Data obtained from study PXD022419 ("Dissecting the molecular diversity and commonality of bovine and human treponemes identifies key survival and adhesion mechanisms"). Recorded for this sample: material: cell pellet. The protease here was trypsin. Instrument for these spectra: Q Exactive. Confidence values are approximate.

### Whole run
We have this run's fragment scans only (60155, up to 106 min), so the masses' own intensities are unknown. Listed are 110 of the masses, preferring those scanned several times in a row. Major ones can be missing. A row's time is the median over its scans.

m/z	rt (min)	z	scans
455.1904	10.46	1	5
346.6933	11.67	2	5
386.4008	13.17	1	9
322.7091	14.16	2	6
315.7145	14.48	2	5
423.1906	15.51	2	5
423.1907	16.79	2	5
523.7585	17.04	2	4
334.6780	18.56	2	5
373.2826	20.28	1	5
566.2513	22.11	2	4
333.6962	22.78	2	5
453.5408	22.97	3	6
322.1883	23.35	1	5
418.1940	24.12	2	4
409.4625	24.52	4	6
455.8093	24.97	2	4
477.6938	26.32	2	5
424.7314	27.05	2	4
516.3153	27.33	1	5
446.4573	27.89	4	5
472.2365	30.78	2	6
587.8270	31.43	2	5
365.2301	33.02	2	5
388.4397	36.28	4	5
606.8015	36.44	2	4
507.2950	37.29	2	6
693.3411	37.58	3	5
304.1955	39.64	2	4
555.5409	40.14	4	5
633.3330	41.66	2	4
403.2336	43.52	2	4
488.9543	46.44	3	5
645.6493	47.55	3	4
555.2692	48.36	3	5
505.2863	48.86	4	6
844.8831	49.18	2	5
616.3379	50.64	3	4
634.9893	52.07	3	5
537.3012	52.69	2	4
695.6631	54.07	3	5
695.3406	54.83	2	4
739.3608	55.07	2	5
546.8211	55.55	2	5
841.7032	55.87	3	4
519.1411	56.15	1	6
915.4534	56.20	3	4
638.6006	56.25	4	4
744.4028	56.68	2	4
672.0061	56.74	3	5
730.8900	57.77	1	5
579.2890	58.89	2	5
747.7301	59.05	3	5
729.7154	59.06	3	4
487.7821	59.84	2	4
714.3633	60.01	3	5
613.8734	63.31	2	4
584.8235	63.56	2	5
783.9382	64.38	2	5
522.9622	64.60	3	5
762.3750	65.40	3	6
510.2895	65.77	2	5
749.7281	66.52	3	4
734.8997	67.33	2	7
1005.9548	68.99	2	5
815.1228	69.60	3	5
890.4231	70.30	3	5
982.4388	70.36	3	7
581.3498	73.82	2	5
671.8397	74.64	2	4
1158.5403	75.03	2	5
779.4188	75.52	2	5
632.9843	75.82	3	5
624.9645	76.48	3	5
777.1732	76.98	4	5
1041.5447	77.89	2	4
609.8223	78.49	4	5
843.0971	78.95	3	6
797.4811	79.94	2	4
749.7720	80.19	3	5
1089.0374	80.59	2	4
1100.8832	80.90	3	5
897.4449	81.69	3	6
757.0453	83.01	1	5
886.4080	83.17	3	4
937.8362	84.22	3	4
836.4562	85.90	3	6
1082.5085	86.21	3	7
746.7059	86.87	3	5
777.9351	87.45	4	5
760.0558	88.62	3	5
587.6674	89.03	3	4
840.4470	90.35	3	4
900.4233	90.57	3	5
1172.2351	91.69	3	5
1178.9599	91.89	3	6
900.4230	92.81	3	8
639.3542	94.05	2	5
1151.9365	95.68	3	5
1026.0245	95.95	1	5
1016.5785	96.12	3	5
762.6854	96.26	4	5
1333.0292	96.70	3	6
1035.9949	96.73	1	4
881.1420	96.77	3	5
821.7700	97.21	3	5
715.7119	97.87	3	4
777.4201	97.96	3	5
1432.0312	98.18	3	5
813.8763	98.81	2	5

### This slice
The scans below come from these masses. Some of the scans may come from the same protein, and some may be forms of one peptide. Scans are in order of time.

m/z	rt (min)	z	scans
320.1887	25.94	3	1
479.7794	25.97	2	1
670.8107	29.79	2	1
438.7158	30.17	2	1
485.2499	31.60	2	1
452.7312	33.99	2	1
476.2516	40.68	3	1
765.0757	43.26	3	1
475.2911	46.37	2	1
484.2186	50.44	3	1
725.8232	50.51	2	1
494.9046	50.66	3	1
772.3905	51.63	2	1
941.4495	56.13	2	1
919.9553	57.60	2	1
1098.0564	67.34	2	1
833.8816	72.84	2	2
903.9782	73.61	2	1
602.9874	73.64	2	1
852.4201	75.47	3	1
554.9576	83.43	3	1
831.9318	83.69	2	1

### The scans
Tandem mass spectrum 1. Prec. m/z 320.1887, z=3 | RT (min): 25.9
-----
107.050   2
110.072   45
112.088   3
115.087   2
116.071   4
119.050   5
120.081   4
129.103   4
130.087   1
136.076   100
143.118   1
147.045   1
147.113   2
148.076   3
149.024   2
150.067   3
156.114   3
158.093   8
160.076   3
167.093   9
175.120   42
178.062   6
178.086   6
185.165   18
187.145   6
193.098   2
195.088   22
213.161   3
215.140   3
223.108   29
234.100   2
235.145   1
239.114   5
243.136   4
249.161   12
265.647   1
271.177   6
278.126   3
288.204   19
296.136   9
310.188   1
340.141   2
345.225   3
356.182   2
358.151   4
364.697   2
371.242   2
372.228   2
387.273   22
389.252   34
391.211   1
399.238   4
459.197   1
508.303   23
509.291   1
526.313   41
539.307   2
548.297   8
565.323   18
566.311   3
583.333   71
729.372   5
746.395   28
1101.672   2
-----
What it could be:
1. VLYGHTLR	0.99
Fragment ions: y1 175.12, y2 288.20, y3 389.25, y4 526.31, y5 583.33, y6 746.40, b2 213.16, y1-NH3 158.09, y2-NH3 271.18, y3-H2O 371.24, y3-NH3 372.23, y4-H2O 508.30, y5-H2O 565.32, y5-NH3 566.31, y6-NH3 729.37, y6-H2O++ 364.70, a2 185.17, internal-GH-CO 167.09, internal-TL-CO 187.15, internal-GH 195.09, internal-TL 215.14, internal-HT 239.11, internal-GHT-H2O 278.13, internal-GHT 296.14, internal-YGH 358.15, internal-YGHT 459.20, H immonium 110.07, R-NH3 immonium 112.09, Y immonium 136.08

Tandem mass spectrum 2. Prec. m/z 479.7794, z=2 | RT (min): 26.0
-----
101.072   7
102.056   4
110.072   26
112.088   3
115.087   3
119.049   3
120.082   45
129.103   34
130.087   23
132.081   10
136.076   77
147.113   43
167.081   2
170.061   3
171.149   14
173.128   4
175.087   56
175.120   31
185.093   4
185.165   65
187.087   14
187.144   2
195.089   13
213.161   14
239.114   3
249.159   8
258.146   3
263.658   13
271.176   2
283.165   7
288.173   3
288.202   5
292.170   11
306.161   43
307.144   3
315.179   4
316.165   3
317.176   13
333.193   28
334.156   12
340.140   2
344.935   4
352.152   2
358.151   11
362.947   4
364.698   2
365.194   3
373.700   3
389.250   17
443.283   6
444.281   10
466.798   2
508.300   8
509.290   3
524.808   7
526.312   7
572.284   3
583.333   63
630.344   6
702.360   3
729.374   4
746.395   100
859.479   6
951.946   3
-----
The same neutral mass as scan 1, in a different charge state and at about the same time. Shared peaks include scan 1's b2, y1, y2, y3, y4, y5 and y6.
What it could be:
1. VLYGHTLR	0.99
Fragment ions: y1 175.12, y2 288.20, y3 389.25, y4 526.31, y4++ 263.66, y5 583.33, y5++ 292.17, y6 746.40, y6++ 373.70, y7 859.48, b2 213.16, y2-NH3 271.18, y4-H2O 508.30, y4-NH3 509.29, y5-H2O++ 283.17, y6-NH3 729.37, y6-H2O++ 364.70, y6-NH3++ 365.19, a2 185.17, internal-GH 195.09, internal-HT 239.11, internal-YGH 358.15, H immonium 110.07, R-NH3 immonium 112.09, Y immonium 136.08

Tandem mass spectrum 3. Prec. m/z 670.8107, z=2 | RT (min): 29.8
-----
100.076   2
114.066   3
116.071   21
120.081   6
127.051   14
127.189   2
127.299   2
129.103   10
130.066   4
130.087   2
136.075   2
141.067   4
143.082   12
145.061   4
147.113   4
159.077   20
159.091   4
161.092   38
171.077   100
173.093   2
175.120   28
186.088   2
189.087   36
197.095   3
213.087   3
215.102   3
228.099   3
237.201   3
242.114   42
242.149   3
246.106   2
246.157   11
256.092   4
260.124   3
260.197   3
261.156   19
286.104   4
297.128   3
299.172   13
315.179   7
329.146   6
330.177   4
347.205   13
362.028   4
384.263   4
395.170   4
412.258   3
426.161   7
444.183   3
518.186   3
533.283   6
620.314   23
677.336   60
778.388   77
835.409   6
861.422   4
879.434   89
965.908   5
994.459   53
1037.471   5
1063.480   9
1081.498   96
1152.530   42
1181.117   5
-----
What it could be:
1. TSASDTTGSWTAR	0.99
Fragment ions: y1 175.12, y2 246.16, y3 347.21, y4 533.28, y5 620.31, y6 677.34, y7 778.39, y8 879.43, y9 994.46, y10 1081.50, y11 1152.53, b2 189.09, b3 260.12, y3-NH3 330.18, y8-H2O 861.42, y10-H2O 1063.48, b2-H2O 171.08, b3-H2O 242.11, b4-H2O 329.15, a2 161.09, internal-GS-H2O 127.05, internal-SA-H2O 141.07, internal-GS 145.06, internal-SA 159.08, internal-TA 173.09, W immonium 159.09

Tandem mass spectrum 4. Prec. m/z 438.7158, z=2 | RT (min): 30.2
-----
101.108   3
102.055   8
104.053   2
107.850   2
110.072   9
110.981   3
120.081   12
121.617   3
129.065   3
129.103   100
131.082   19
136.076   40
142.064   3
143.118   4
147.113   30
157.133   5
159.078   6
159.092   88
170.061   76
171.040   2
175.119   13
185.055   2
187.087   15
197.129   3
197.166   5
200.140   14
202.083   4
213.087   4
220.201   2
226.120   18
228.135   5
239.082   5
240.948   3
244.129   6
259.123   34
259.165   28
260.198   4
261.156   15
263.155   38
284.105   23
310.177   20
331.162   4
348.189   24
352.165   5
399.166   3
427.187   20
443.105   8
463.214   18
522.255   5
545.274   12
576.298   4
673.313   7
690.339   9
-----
What it could be:
1. WNIDSNK	0.99
Fragment ions: y1 147.11, y2 261.16, y3 348.19, y4 463.21, y5 576.30, y6 690.34, y1-H2O 129.10, y2-NH3 244.13, y3-NH3 331.16, y6-NH3 673.31, b2-NH3 284.11, K immonium 101.11, W immonium 159.09

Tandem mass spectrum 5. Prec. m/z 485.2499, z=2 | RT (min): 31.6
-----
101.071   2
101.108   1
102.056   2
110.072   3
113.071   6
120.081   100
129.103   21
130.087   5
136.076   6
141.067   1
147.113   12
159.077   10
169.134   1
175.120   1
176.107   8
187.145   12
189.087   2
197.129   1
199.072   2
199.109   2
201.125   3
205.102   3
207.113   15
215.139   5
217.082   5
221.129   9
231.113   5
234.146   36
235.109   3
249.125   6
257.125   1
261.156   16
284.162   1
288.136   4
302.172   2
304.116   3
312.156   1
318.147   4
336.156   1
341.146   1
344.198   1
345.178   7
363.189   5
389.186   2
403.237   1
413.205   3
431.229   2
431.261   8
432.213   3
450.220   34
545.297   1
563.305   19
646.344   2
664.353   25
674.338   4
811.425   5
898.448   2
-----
What it could be:
1. ASFTISESK	0.99
Fragment ions: y1 147.11, y2 234.15, y3 363.19, y4 450.22, y5 563.31, y6 664.35, y7 811.43, y8 898.45, b2 159.08, y1-H2O 129.10, y1-NH3 130.09, y3-H2O 345.18, y4-H2O 432.21, y5-H2O 545.30, y6-H2O 646.34, b2-H2O 141.07, b3-H2O 288.14, b4-H2O 389.19, internal-TI-CO 187.15, internal-SE-CO 189.09, internal-TI-H2O 197.13, internal-SE-H2O 199.07, internal-IS 201.13, internal-SF-CO 207.11, internal-TI 215.14, internal-SE 217.08, internal-FT-CO 221.13, internal-FT-H2O 231.11, internal-SF 235.11, internal-FT 249.13, internal-TIS-H2O 284.16, internal-TIS 302.17, internal-SES 304.12, internal-SFT-H2O 318.15, internal-SFT 336.16, K immonium 101.11, E immonium 102.06, F immonium 120.08

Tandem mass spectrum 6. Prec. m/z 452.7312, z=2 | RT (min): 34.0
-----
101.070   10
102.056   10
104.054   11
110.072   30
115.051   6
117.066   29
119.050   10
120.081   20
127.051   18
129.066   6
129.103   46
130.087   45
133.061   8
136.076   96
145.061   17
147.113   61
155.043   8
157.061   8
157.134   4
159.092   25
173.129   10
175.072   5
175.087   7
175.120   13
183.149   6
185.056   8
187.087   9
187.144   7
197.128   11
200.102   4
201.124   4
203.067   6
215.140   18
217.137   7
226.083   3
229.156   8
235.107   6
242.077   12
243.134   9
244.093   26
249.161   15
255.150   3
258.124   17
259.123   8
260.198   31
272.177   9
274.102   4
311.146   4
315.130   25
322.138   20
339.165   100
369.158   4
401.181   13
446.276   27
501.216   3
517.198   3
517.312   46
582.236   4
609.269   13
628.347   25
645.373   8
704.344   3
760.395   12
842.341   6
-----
What it could be:
1. GSDQAWLK	0.99
Fragment ions: y1 147.11, y2 260.20, y3 446.28, y4 517.31, y5 645.37, y6 760.40, b2 145.06, y1-H2O 129.10, y1-NH3 130.09, y5-NH3 628.35, b2-H2O 127.05, b3-H2O 242.08, a2 117.07, internal-DQA 315.13, Q immonium 101.07, W immonium 159.09

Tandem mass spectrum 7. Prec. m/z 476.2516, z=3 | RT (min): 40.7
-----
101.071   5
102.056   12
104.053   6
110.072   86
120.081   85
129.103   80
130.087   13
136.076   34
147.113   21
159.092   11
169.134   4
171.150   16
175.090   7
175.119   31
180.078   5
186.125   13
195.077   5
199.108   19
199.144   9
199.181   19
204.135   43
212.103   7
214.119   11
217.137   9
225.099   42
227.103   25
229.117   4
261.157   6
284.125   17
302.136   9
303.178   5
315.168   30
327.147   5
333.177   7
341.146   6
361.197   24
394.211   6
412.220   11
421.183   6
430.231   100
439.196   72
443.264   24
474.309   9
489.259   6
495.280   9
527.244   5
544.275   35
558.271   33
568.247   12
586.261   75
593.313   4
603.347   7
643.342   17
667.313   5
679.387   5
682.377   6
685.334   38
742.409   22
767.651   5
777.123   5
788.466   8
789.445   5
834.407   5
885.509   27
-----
What it could be:
1. HSVDFVVVNPEGK	0.99
Fragment ions: y1 147.11, y2 204.14, y3 333.18, y4 430.23, y5 544.28, y6 643.34, y7 742.41, b2 225.10, b4 439.20, b5 586.26, b6 685.33, y1-H2O 129.10, y1-NH3 130.09, y2-H2O 186.13, y3-H2O 315.17, y4-H2O 412.22, y5-NH3 527.24, y11-NH3++ 593.31, b4-H2O 421.18, b5-H2O 568.25, b6-H2O 667.31, a5 558.27, internal-VV-CO 171.15, internal-PE-CO 199.11, internal-VV 199.14, internal-NP 212.10, internal-VN 214.12, internal-PE 227.10, internal-PEG 284.13, internal-SVD 302.14, internal-NPE 341.15, E immonium 102.06, H immonium 110.07, F immonium 120.08

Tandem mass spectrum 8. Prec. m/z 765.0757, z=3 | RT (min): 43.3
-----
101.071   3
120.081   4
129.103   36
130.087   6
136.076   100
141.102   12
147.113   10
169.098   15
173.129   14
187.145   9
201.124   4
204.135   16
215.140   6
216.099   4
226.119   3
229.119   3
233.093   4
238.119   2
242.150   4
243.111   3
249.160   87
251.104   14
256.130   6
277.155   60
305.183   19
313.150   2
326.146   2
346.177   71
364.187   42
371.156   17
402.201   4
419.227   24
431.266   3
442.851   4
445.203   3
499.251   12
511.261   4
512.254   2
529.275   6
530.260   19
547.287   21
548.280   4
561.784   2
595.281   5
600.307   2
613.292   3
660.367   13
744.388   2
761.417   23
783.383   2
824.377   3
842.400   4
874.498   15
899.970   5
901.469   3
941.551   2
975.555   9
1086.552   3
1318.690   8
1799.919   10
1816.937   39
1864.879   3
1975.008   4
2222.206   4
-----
What it could be:
1. LYSLPASDKNTQTLTIQNTGK	0.99
Fragment ions: y1 147.11, y2 204.14, y3 305.18, y4 419.23, y5 547.29, y6 660.37, y7 761.42, y8 874.50, y9 975.56, y17 1816.94, b2 277.16, b3 364.19, y1-H2O 129.10, y1-NH3 130.09, y4-NH3 402.20, y5-H2O 529.28, y5-NH3 530.26, y7-NH3 744.39, y17-NH3 1799.92, y17-H2O++ 899.97, b3-H2O 346.18, a2 249.16, internal-PA-CO 141.10, internal-PA 169.10, internal-SL-CO 173.13, internal-TL-CO 187.15, internal-SL 201.12, internal-TL 215.14, internal-NT 216.10, internal-YS-H2O 233.09, internal-PAS-H2O 238.12, internal-IQ 242.15, internal-QN 243.11, internal-YS 251.10, internal-PAS 256.13, internal-PASD 371.16, internal-SDKN 445.20, internal-PASDK 499.25, internal-PASDKN 613.29, Q immonium 101.07, Y immonium 136.08

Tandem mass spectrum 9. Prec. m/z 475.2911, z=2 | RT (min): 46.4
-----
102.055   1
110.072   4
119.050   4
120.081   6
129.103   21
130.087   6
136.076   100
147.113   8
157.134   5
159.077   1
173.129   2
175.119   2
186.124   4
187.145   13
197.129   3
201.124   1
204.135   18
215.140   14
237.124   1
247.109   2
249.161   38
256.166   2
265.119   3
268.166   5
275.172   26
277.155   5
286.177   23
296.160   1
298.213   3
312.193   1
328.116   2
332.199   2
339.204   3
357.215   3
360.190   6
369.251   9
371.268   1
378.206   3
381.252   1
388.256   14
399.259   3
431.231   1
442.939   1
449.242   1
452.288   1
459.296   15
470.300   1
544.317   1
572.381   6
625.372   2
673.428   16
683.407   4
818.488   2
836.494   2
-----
What it could be:
1. LYTLALAGK	0.99
Fragment ions: y1 147.11, y2 204.14, y3 275.17, y4 388.26, y5 459.30, y6 572.38, y7 673.43, y8 836.49, b2 277.16, b3 378.21, y1-H2O 129.10, y1-NH3 130.09, y2-H2O 186.12, y8-H2O 818.49, b3-H2O 360.19, b5-H2O 544.32, a2 249.16, internal-TL-CO 187.15, internal-TL-H2O 197.13, internal-TL 215.14, internal-YT-CO 237.12, internal-YT-H2O 247.11, internal-ALA 256.17, internal-YT 265.12, internal-TLA-H2O 268.17, internal-TLA 286.18, internal-LAL 298.21, internal-LALA 369.25, internal-TLAL 399.26, internal-YTLA 449.24, Y immonium 136.08

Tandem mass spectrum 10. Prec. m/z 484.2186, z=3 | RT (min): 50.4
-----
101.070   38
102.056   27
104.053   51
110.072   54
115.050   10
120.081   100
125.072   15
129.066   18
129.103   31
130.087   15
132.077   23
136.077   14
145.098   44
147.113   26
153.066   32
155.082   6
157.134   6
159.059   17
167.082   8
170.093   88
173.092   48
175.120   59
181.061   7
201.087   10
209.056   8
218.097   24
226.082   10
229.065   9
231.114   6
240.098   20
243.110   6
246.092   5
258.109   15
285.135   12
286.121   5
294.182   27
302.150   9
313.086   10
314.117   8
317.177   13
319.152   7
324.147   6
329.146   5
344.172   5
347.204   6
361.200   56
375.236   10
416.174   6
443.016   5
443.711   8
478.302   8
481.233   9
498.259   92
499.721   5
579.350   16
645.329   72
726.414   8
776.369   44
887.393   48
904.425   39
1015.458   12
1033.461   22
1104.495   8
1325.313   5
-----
What it could be:
1. NMTAEQMFHWR	0.99
Fragment ions: y1 175.12, y2 361.20, y3 498.26, y4 645.33, y5 776.37, y6 904.43, y7 1033.46, y8 1104.50, b2 246.09, y2-NH3 344.17, y3-NH3 481.23, y6-NH3 887.39, y7-H2O 1015.46, b2-NH3 229.07, a2 218.10, internal-TA-CO 145.10, internal-TA-H2O 155.08, internal-TA 173.09, internal-AE 201.09, internal-EQ-H2O 240.10, internal-EQ 258.11, internal-FH 285.14, internal-HW 324.15, internal-AEQ 329.15, internal-MFH 416.17, Q immonium 101.07, E immonium 102.06, M immonium 104.05, H immonium 110.07, F immonium 120.08

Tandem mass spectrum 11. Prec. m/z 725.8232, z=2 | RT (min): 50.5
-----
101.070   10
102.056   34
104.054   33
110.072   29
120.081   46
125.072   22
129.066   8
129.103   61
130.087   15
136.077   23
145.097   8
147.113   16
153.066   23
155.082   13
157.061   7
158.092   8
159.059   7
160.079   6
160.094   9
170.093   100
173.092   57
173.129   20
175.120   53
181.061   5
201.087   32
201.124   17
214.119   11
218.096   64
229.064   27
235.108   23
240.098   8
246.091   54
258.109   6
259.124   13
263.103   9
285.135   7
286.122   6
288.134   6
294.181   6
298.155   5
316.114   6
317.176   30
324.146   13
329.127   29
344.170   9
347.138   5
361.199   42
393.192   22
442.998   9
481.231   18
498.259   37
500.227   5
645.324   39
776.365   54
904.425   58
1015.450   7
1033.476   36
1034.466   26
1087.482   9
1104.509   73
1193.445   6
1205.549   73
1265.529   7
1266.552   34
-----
The same neutral mass as scan 10, in a different charge state and at about the same time. The peaks in common include scan 10's y1, y2, y3, y4, y5, y6, y7 and y8.
What it could be:
1. NMTAEQMFHWR	0.99
Fragment ions: y1 175.12, y2 361.20, y3 498.26, y4 645.32, y5 776.37, y6 904.43, y7 1033.48, y8 1104.51, y9 1205.55, b2 246.09, b3 347.14, y1-NH3 158.09, y2-NH3 344.17, y3-NH3 481.23, y7-H2O 1015.45, y8-NH3 1087.48, b2-NH3 229.06, b3-H2O 329.13, a2 218.10, internal-TA-CO 145.10, internal-TA-H2O 155.08, internal-TA 173.09, internal-AE 201.09, internal-EQ-H2O 240.10, internal-EQ 258.11, internal-FH 285.14, internal-HW 324.15, Q immonium 101.07, E immonium 102.06, M immonium 104.05, H immonium 110.07, F immonium 120.08

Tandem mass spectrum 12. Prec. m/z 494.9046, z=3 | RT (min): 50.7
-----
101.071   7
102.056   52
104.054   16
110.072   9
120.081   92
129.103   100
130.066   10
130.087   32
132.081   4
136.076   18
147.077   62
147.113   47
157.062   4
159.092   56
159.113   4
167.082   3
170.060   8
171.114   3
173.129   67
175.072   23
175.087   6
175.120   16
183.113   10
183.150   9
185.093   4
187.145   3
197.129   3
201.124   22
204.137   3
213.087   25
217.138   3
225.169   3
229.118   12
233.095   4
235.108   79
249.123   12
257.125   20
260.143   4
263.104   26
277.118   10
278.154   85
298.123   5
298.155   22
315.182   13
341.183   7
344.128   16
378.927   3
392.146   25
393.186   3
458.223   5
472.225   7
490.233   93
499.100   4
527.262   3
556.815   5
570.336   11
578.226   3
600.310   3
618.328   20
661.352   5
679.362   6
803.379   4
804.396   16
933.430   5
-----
What it could be:
1. SSIDFEWKPDMK	0.99
Fragment ions: y1 147.11, y2 278.15, y4 490.23, y5 618.33, b2 175.07, y1-H2O 129.10, y1-NH3 130.09, y2-H2O 260.14, y4-H2O 472.23, y7-H2O++ 458.22, b2-H2O 157.06, a2 147.08, internal-SI-CO 173.13, internal-SI-H2O 183.11, internal-PD-CO 185.09, internal-SI 201.12, internal-PD 213.09, internal-ID 229.12, internal-DF-CO 235.11, internal-FE-CO 249.12, internal-DF 263.10, internal-FE 277.12, internal-WK 315.18, internal-KPD 341.18, internal-PDM 344.13, internal-DFE 392.15, internal-WKPD 527.26, internal-DFEW 578.23, E immonium 102.06, M immonium 104.05, F immonium 120.08, W immonium 159.09

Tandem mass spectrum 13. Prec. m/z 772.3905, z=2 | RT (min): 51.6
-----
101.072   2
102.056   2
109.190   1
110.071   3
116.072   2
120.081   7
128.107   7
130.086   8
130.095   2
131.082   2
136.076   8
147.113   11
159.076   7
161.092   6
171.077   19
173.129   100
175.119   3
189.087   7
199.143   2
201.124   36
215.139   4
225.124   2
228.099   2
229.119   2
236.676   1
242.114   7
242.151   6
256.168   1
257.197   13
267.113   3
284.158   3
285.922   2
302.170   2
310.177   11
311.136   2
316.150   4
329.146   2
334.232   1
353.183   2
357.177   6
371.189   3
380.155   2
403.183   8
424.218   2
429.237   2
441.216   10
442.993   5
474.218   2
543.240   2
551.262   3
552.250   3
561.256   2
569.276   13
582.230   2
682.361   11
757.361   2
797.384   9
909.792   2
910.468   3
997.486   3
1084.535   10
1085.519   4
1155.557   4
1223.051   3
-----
What it could be:
1. SITSASSLDIQMYK	0.99
Fragment ions: y1 147.11, y2 310.18, y3 441.22, y4 569.28, y5 682.36, y6 797.38, y7 910.47, y9 1084.54, y10 1155.56, b2 201.12, b3 302.17, y1-NH3 130.09, y4-H2O 551.26, y4-NH3 552.25, b3-H2O 284.16, b4-H2O 371.19, a2 173.13, internal-SA-CO 131.08, internal-SA 159.08, internal-TS-CO 161.09, internal-TS-H2O 171.08, internal-TS 189.09, internal-IT 215.14, internal-LD 229.12, internal-IQ 242.15, internal-SLD 316.15, internal-DIQ 357.18, internal-SSLD 403.18, internal-SLDI 429.24, Q immonium 101.07, Y immonium 136.08

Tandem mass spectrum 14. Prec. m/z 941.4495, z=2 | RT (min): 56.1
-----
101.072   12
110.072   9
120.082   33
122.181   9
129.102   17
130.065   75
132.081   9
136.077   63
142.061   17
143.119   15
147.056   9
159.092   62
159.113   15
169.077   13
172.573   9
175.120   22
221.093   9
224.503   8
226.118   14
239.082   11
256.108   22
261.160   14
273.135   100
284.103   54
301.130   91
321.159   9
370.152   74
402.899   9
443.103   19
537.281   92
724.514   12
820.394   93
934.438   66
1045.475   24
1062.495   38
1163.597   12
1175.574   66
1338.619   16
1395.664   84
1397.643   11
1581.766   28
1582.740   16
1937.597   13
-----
What it could be:
1. NWSVGYLQNPADQAYR	0.99
Fragment ions: y1 175.12, y4 537.28, y8 934.44, y10 1175.57, y11 1338.62, y12 1395.66, y14 1581.77, b2 301.13, b7 820.39, b9 1062.50, y2-NH3 321.16, b2-NH3 284.10, b3-H2O 370.15, b9-NH3 1045.48, a2 273.14, internal-GY 221.09, Q immonium 101.07, Y immonium 136.08, W immonium 159.09

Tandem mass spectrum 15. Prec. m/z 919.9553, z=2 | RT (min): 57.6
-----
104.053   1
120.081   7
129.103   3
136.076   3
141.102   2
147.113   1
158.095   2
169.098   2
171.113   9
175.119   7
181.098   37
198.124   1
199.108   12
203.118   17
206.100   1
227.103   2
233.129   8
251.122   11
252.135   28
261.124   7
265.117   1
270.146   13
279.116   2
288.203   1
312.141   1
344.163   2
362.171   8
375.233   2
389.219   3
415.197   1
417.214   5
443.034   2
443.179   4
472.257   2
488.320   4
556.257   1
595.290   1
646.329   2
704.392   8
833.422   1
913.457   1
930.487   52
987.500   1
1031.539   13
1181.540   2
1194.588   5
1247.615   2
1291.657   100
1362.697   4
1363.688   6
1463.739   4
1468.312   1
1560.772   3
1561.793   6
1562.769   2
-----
What it could be:
1. FMPTAPYTPESEISLR	0.99
Fragment ions: y1 175.12, y2 288.20, y3 375.23, y4 488.32, y6 704.39, y7 833.42, y8 930.49, y9 1031.54, y10 1194.59, y11 1291.66, y11++ 646.33, y12 1362.70, y13 1463.74, y14 1560.77, b2 279.12, y1-NH3 158.10, y8-NH3 913.46, a2 251.12, internal-AP-CO 141.10, internal-AP 169.10, internal-PT-CO 171.11, internal-PT-H2O 181.10, internal-PT 199.11, internal-PE 227.10, internal-PY-CO 233.13, internal-PTA-H2O 252.14, internal-PY 261.12, internal-YT 265.12, internal-PTA 270.15, internal-PYT-H2O 344.16, internal-PYT 362.17, internal-PESE 443.18, internal-PESEI 556.26, M immonium 104.05, F immonium 120.08, Y immonium 136.08, y12 isotope 1363.69

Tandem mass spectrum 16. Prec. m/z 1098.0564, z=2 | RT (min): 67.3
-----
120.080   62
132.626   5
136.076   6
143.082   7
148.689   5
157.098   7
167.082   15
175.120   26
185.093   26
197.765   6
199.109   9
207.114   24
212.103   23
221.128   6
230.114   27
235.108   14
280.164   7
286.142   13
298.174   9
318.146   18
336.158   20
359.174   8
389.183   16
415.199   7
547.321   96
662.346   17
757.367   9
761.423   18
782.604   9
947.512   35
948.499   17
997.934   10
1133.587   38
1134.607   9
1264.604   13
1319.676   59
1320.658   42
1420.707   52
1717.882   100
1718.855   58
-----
What it could be:
1. AASFTPSLTGEWSVVDATTVR	0.99
Fragment ions: y1 175.12, y5 547.32, y6 662.35, y7 761.42, y9 947.51, y10 1133.59, y12 1319.68, y13 1420.71, y16 1717.88, b2 143.08, b3 230.11, b3-H2O 212.10, b4-H2O 359.17, internal-PS-CO 157.10, internal-PS-H2O 167.08, internal-PS 185.09, internal-TP 199.11, internal-SF-CO 207.11, internal-SF 235.11, internal-PSL-H2O 280.16, internal-TPS 286.14, internal-PSL 298.17, internal-SFT-H2O 318.15, internal-SFT 336.16, F immonium 120.08

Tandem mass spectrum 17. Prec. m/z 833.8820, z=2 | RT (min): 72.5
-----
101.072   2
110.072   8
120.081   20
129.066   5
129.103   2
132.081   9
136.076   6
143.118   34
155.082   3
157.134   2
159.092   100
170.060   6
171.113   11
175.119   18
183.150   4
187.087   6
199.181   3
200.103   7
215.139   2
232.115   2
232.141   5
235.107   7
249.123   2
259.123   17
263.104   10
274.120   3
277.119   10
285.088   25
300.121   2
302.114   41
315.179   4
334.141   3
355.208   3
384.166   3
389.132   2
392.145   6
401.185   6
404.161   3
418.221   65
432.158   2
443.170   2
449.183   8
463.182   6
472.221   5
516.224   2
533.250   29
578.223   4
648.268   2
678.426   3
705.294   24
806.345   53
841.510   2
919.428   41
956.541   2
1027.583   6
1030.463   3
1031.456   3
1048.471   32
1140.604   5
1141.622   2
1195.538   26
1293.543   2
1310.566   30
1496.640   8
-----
What it could be:
1. AVWDFEITGDDWGR	0.99
Fragment ions: y1 175.12, y2 232.14, y3 418.22, y4 533.25, y6 705.29, y7 806.35, y8 919.43, y9 1048.47, y10 1195.54, y11 1310.57, y12 1496.64, b2 171.11, b4 472.22, y4-NH3 516.22, y9-H2O 1030.46, y11-NH3 1293.54, a2 143.12, internal-IT 215.14, internal-DF-CO 235.11, internal-FE-CO 249.12, internal-DF 263.10, internal-WD-CO 274.12, internal-FE 277.12, internal-WD 302.11, internal-TGDD 389.13, internal-DFE 392.15, internal-VWD 401.19, internal-WDF 449.18, internal-WDFE 578.22, F immonium 120.08, W immonium 159.09

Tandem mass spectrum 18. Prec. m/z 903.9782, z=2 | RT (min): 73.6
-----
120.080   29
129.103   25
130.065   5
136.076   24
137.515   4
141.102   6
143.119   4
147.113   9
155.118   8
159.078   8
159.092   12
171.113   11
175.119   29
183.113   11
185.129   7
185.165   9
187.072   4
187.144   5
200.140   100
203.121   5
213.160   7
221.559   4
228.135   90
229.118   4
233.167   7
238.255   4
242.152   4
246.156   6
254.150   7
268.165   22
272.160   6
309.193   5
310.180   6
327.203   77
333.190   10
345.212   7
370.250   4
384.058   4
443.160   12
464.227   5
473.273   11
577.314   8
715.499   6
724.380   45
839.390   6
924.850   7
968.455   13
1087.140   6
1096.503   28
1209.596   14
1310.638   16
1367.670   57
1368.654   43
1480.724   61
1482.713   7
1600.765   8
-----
What it could be:
1. NLVLGTLQEDFIMSAR	0.99
Fragment ions: y1 175.12, y2 246.16, y3 333.19, y4 464.23, y5 577.31, y6 724.38, y8 968.46, y9 1096.50, y10 1209.60, y11 1310.64, y12 1367.67, b2 228.14, b3 327.20, b3-H2O 309.19, b3-NH3 310.18, a2 200.14, internal-LG-CO 143.12, internal-GT 159.08, internal-LG 171.11, internal-LV-CO 185.17, internal-LV 213.16, internal-LQ 242.15, internal-LGT-H2O 254.15, internal-LGT 272.16, F immonium 120.08

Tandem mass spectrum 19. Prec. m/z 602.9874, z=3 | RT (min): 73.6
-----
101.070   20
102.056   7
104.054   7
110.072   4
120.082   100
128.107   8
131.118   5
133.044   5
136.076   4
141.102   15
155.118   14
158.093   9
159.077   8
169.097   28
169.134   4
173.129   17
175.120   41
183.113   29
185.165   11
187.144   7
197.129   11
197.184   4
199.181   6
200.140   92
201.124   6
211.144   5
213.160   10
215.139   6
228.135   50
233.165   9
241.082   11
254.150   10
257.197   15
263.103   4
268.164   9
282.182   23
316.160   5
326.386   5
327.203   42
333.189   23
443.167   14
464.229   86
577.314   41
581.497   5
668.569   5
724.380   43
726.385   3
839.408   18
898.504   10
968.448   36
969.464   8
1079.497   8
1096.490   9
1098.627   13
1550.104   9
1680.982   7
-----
The same neutral mass as scan 18, in a different charge state and at about the same time. Shared peaks include scan 18's b2, b3, y1, y3, y4, y5, y6 and y8.
What it could be:
1. NLVLGTLQEDFIMSAR	0.99
Fragment ions: y1 175.12, y3 333.19, y4 464.23, y5 577.31, y6 724.38, y7 839.41, y8 968.45, b2 228.14, b3 327.20, y1-NH3 158.09, y3-NH3 316.16, y9-NH3 1079.50, a2 200.14, internal-GT 159.08, internal-LV-CO 185.17, internal-TL-CO 187.14, internal-TL-H2O 197.13, internal-LV 213.16, internal-TL 215.14, internal-DF 263.10, Q immonium 101.07, E immonium 102.06, M immonium 104.05, F immonium 120.08

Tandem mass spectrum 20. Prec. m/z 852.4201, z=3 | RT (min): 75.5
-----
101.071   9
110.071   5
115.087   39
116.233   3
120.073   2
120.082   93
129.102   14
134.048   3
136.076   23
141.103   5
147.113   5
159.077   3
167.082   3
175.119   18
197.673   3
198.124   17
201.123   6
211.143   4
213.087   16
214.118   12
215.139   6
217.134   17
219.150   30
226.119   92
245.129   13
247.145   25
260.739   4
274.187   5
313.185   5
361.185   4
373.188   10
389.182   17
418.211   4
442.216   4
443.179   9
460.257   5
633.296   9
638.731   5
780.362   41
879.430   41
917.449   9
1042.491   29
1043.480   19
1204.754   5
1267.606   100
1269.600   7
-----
What it could be:
1. FVVNPDPFPQFPQYVFTNNER	0.90
Fragment ions: y1 175.12, y5 633.30, y6 780.36, y7 879.43, y8 1042.49, y10 1267.61, b2 247.15, b4 460.26, a2 219.15, internal-PQ-CO 198.12, internal-PD 213.09, internal-VN 214.12, internal-PF-CO 217.13, internal-PQ 226.12, internal-PF 245.13, internal-VVN 313.19, internal-FPQ 373.19, internal-PQY 389.18, Q immonium 101.07, F immonium 120.08, Y immonium 136.08

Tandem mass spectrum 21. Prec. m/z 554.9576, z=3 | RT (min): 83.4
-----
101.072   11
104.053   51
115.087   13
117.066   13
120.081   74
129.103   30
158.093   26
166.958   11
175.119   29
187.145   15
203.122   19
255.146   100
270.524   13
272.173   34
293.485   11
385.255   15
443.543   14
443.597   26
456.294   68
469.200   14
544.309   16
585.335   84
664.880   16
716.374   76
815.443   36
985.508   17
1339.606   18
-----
What it could be:
1. GSQDVFTIVMEALPR	0.99
Fragment ions: y1 175.12, y2 272.17, y3 385.26, y4 456.29, y5 585.34, y6 716.37, y7 815.44, y1-NH3 158.09, y2-NH3 255.15, b5-H2O 469.20, a2 117.07, Q immonium 101.07, M immonium 104.05, F immonium 120.08

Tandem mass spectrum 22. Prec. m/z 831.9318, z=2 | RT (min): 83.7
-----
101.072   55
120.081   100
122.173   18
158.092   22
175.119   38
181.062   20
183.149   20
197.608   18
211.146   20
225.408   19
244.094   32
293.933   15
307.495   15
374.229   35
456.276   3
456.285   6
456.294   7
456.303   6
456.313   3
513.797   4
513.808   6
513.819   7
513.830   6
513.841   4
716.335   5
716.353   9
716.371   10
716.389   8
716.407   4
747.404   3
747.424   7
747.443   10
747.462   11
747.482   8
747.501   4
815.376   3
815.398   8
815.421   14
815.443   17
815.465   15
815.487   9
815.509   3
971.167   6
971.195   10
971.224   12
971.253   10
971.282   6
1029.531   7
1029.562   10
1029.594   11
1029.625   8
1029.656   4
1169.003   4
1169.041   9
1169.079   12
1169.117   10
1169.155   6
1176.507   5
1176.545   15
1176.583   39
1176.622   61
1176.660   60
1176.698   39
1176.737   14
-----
Same neutral mass as scan 21, at another charge and at about the same time. The peaks in common include scan 21's y1, y4, y6 and y7.
What it could be:
1. GSQDVFTIVMEALPR	0.90
Fragment ions: y1 175.12, y4 456.29, y6 716.37, y7 815.44, y9 1029.56, y10 1176.66, y1-NH3 158.09, Q immonium 101.07, F immonium 120.08

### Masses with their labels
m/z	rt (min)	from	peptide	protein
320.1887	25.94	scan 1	VLYGHTLR	ABC transporter permease (A0A0B7H2G6)
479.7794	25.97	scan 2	VLYGHTLR	ABC transporter permease (A0A0B7H2G6)
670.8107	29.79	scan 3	TSASDTTGSWTAR	Alpha-2-macroglobulin family protein (A0AAE6IUK4)
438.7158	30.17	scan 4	WNIDSNK	Alpha-2-macroglobulin family protein (A0AAE6IUK4)
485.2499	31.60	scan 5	ASFTISESK	Alpha-2-macroglobulin family protein (A0AAE6IUK4)
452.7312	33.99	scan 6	GSDQAWLK	Alpha-2-macroglobulin family protein (A0AAE6IUK4)
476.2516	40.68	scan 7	HSVDFVVVNPEGK	Alpha-2-macroglobulin family protein (A0AAE6IUK4)
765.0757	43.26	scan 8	LYSLPASDKNTQTLTIQNTGK	Alpha-2-macroglobulin family protein (A0AAE6IUK4)
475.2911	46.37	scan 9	LYTLALAGK	Alpha-2-macroglobulin family protein (A0AAE6IUK4)
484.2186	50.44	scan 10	NMTAEQMFHWR	ABC transporter permease (A0A0B7H2G6)
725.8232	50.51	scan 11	NMTAEQMFHWR	ABC transporter permease (A0A0B7H2G6)
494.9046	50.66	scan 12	SSIDFEWKPDMK	Alpha-2-macroglobulin family protein (A0AAE6IUK4)
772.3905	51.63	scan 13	SITSASSLDIQMYK	Alpha-2-macroglobulin family protein (A0AAE6IUK4)
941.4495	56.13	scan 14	NWSVGYLQNPADQAYR	Alpha-2-macroglobulin family protein (A0AAE6IUK4)
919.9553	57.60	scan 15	FMPTAPYTPESEISLR	Alpha-2-macroglobulin family protein (A0AAE6IUK4)
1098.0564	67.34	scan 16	AASFTPSLTGEWSVVDATTVR	Alpha-2-macroglobulin family protein (A0AAE6IUK4)
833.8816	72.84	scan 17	AVWDFEITGDDWGR	Alpha-2-macroglobulin family protein (A0AAE6IUK4)
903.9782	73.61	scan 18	NLVLGTLQEDFIMSAR	ABC transporter permease (A0A0B7H2G6)
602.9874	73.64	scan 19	NLVLGTLQEDFIMSAR	ABC transporter permease (A0A0B7H2G6)
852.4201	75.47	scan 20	FVVNPDPFPQFPQYVFTNNER	Alpha-2-macroglobulin family protein (A0AAE6IUK4)
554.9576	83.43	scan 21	GSQDVFTIVMEALPR	ABC transporter permease (A0A0B7H2G6)
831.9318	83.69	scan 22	GSQDVFTIVMEALPR	ABC transporter permease (A0A0B7H2G6)

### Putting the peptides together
- Scans 1, 2, 10, 11, 18, 19, 21 and 22: 4 peptides of ABC transporter permease (FUT82_05590, A0A0B7H2G6, Treponema phagedenis). These scans cover residues 53-63, 107-121, 231-246 and 255-262 of its 346 residues.
- Scans 3, 4, 5, 6, 7, 8, 9, 12, 13, 14, 15, 16, 17 and 20: 14 peptides of Alpha-2-macroglobulin family protein (FUT82_11805, A0AAE6IUK4, Treponema phagedenis). These scans cover residues 72-108, 284-290, 401-412, 588-595, 684-696, 759-779, 867-893, 931-944, 1099-1107, 1496-1520 and 1662-1682 of its 1849 residues.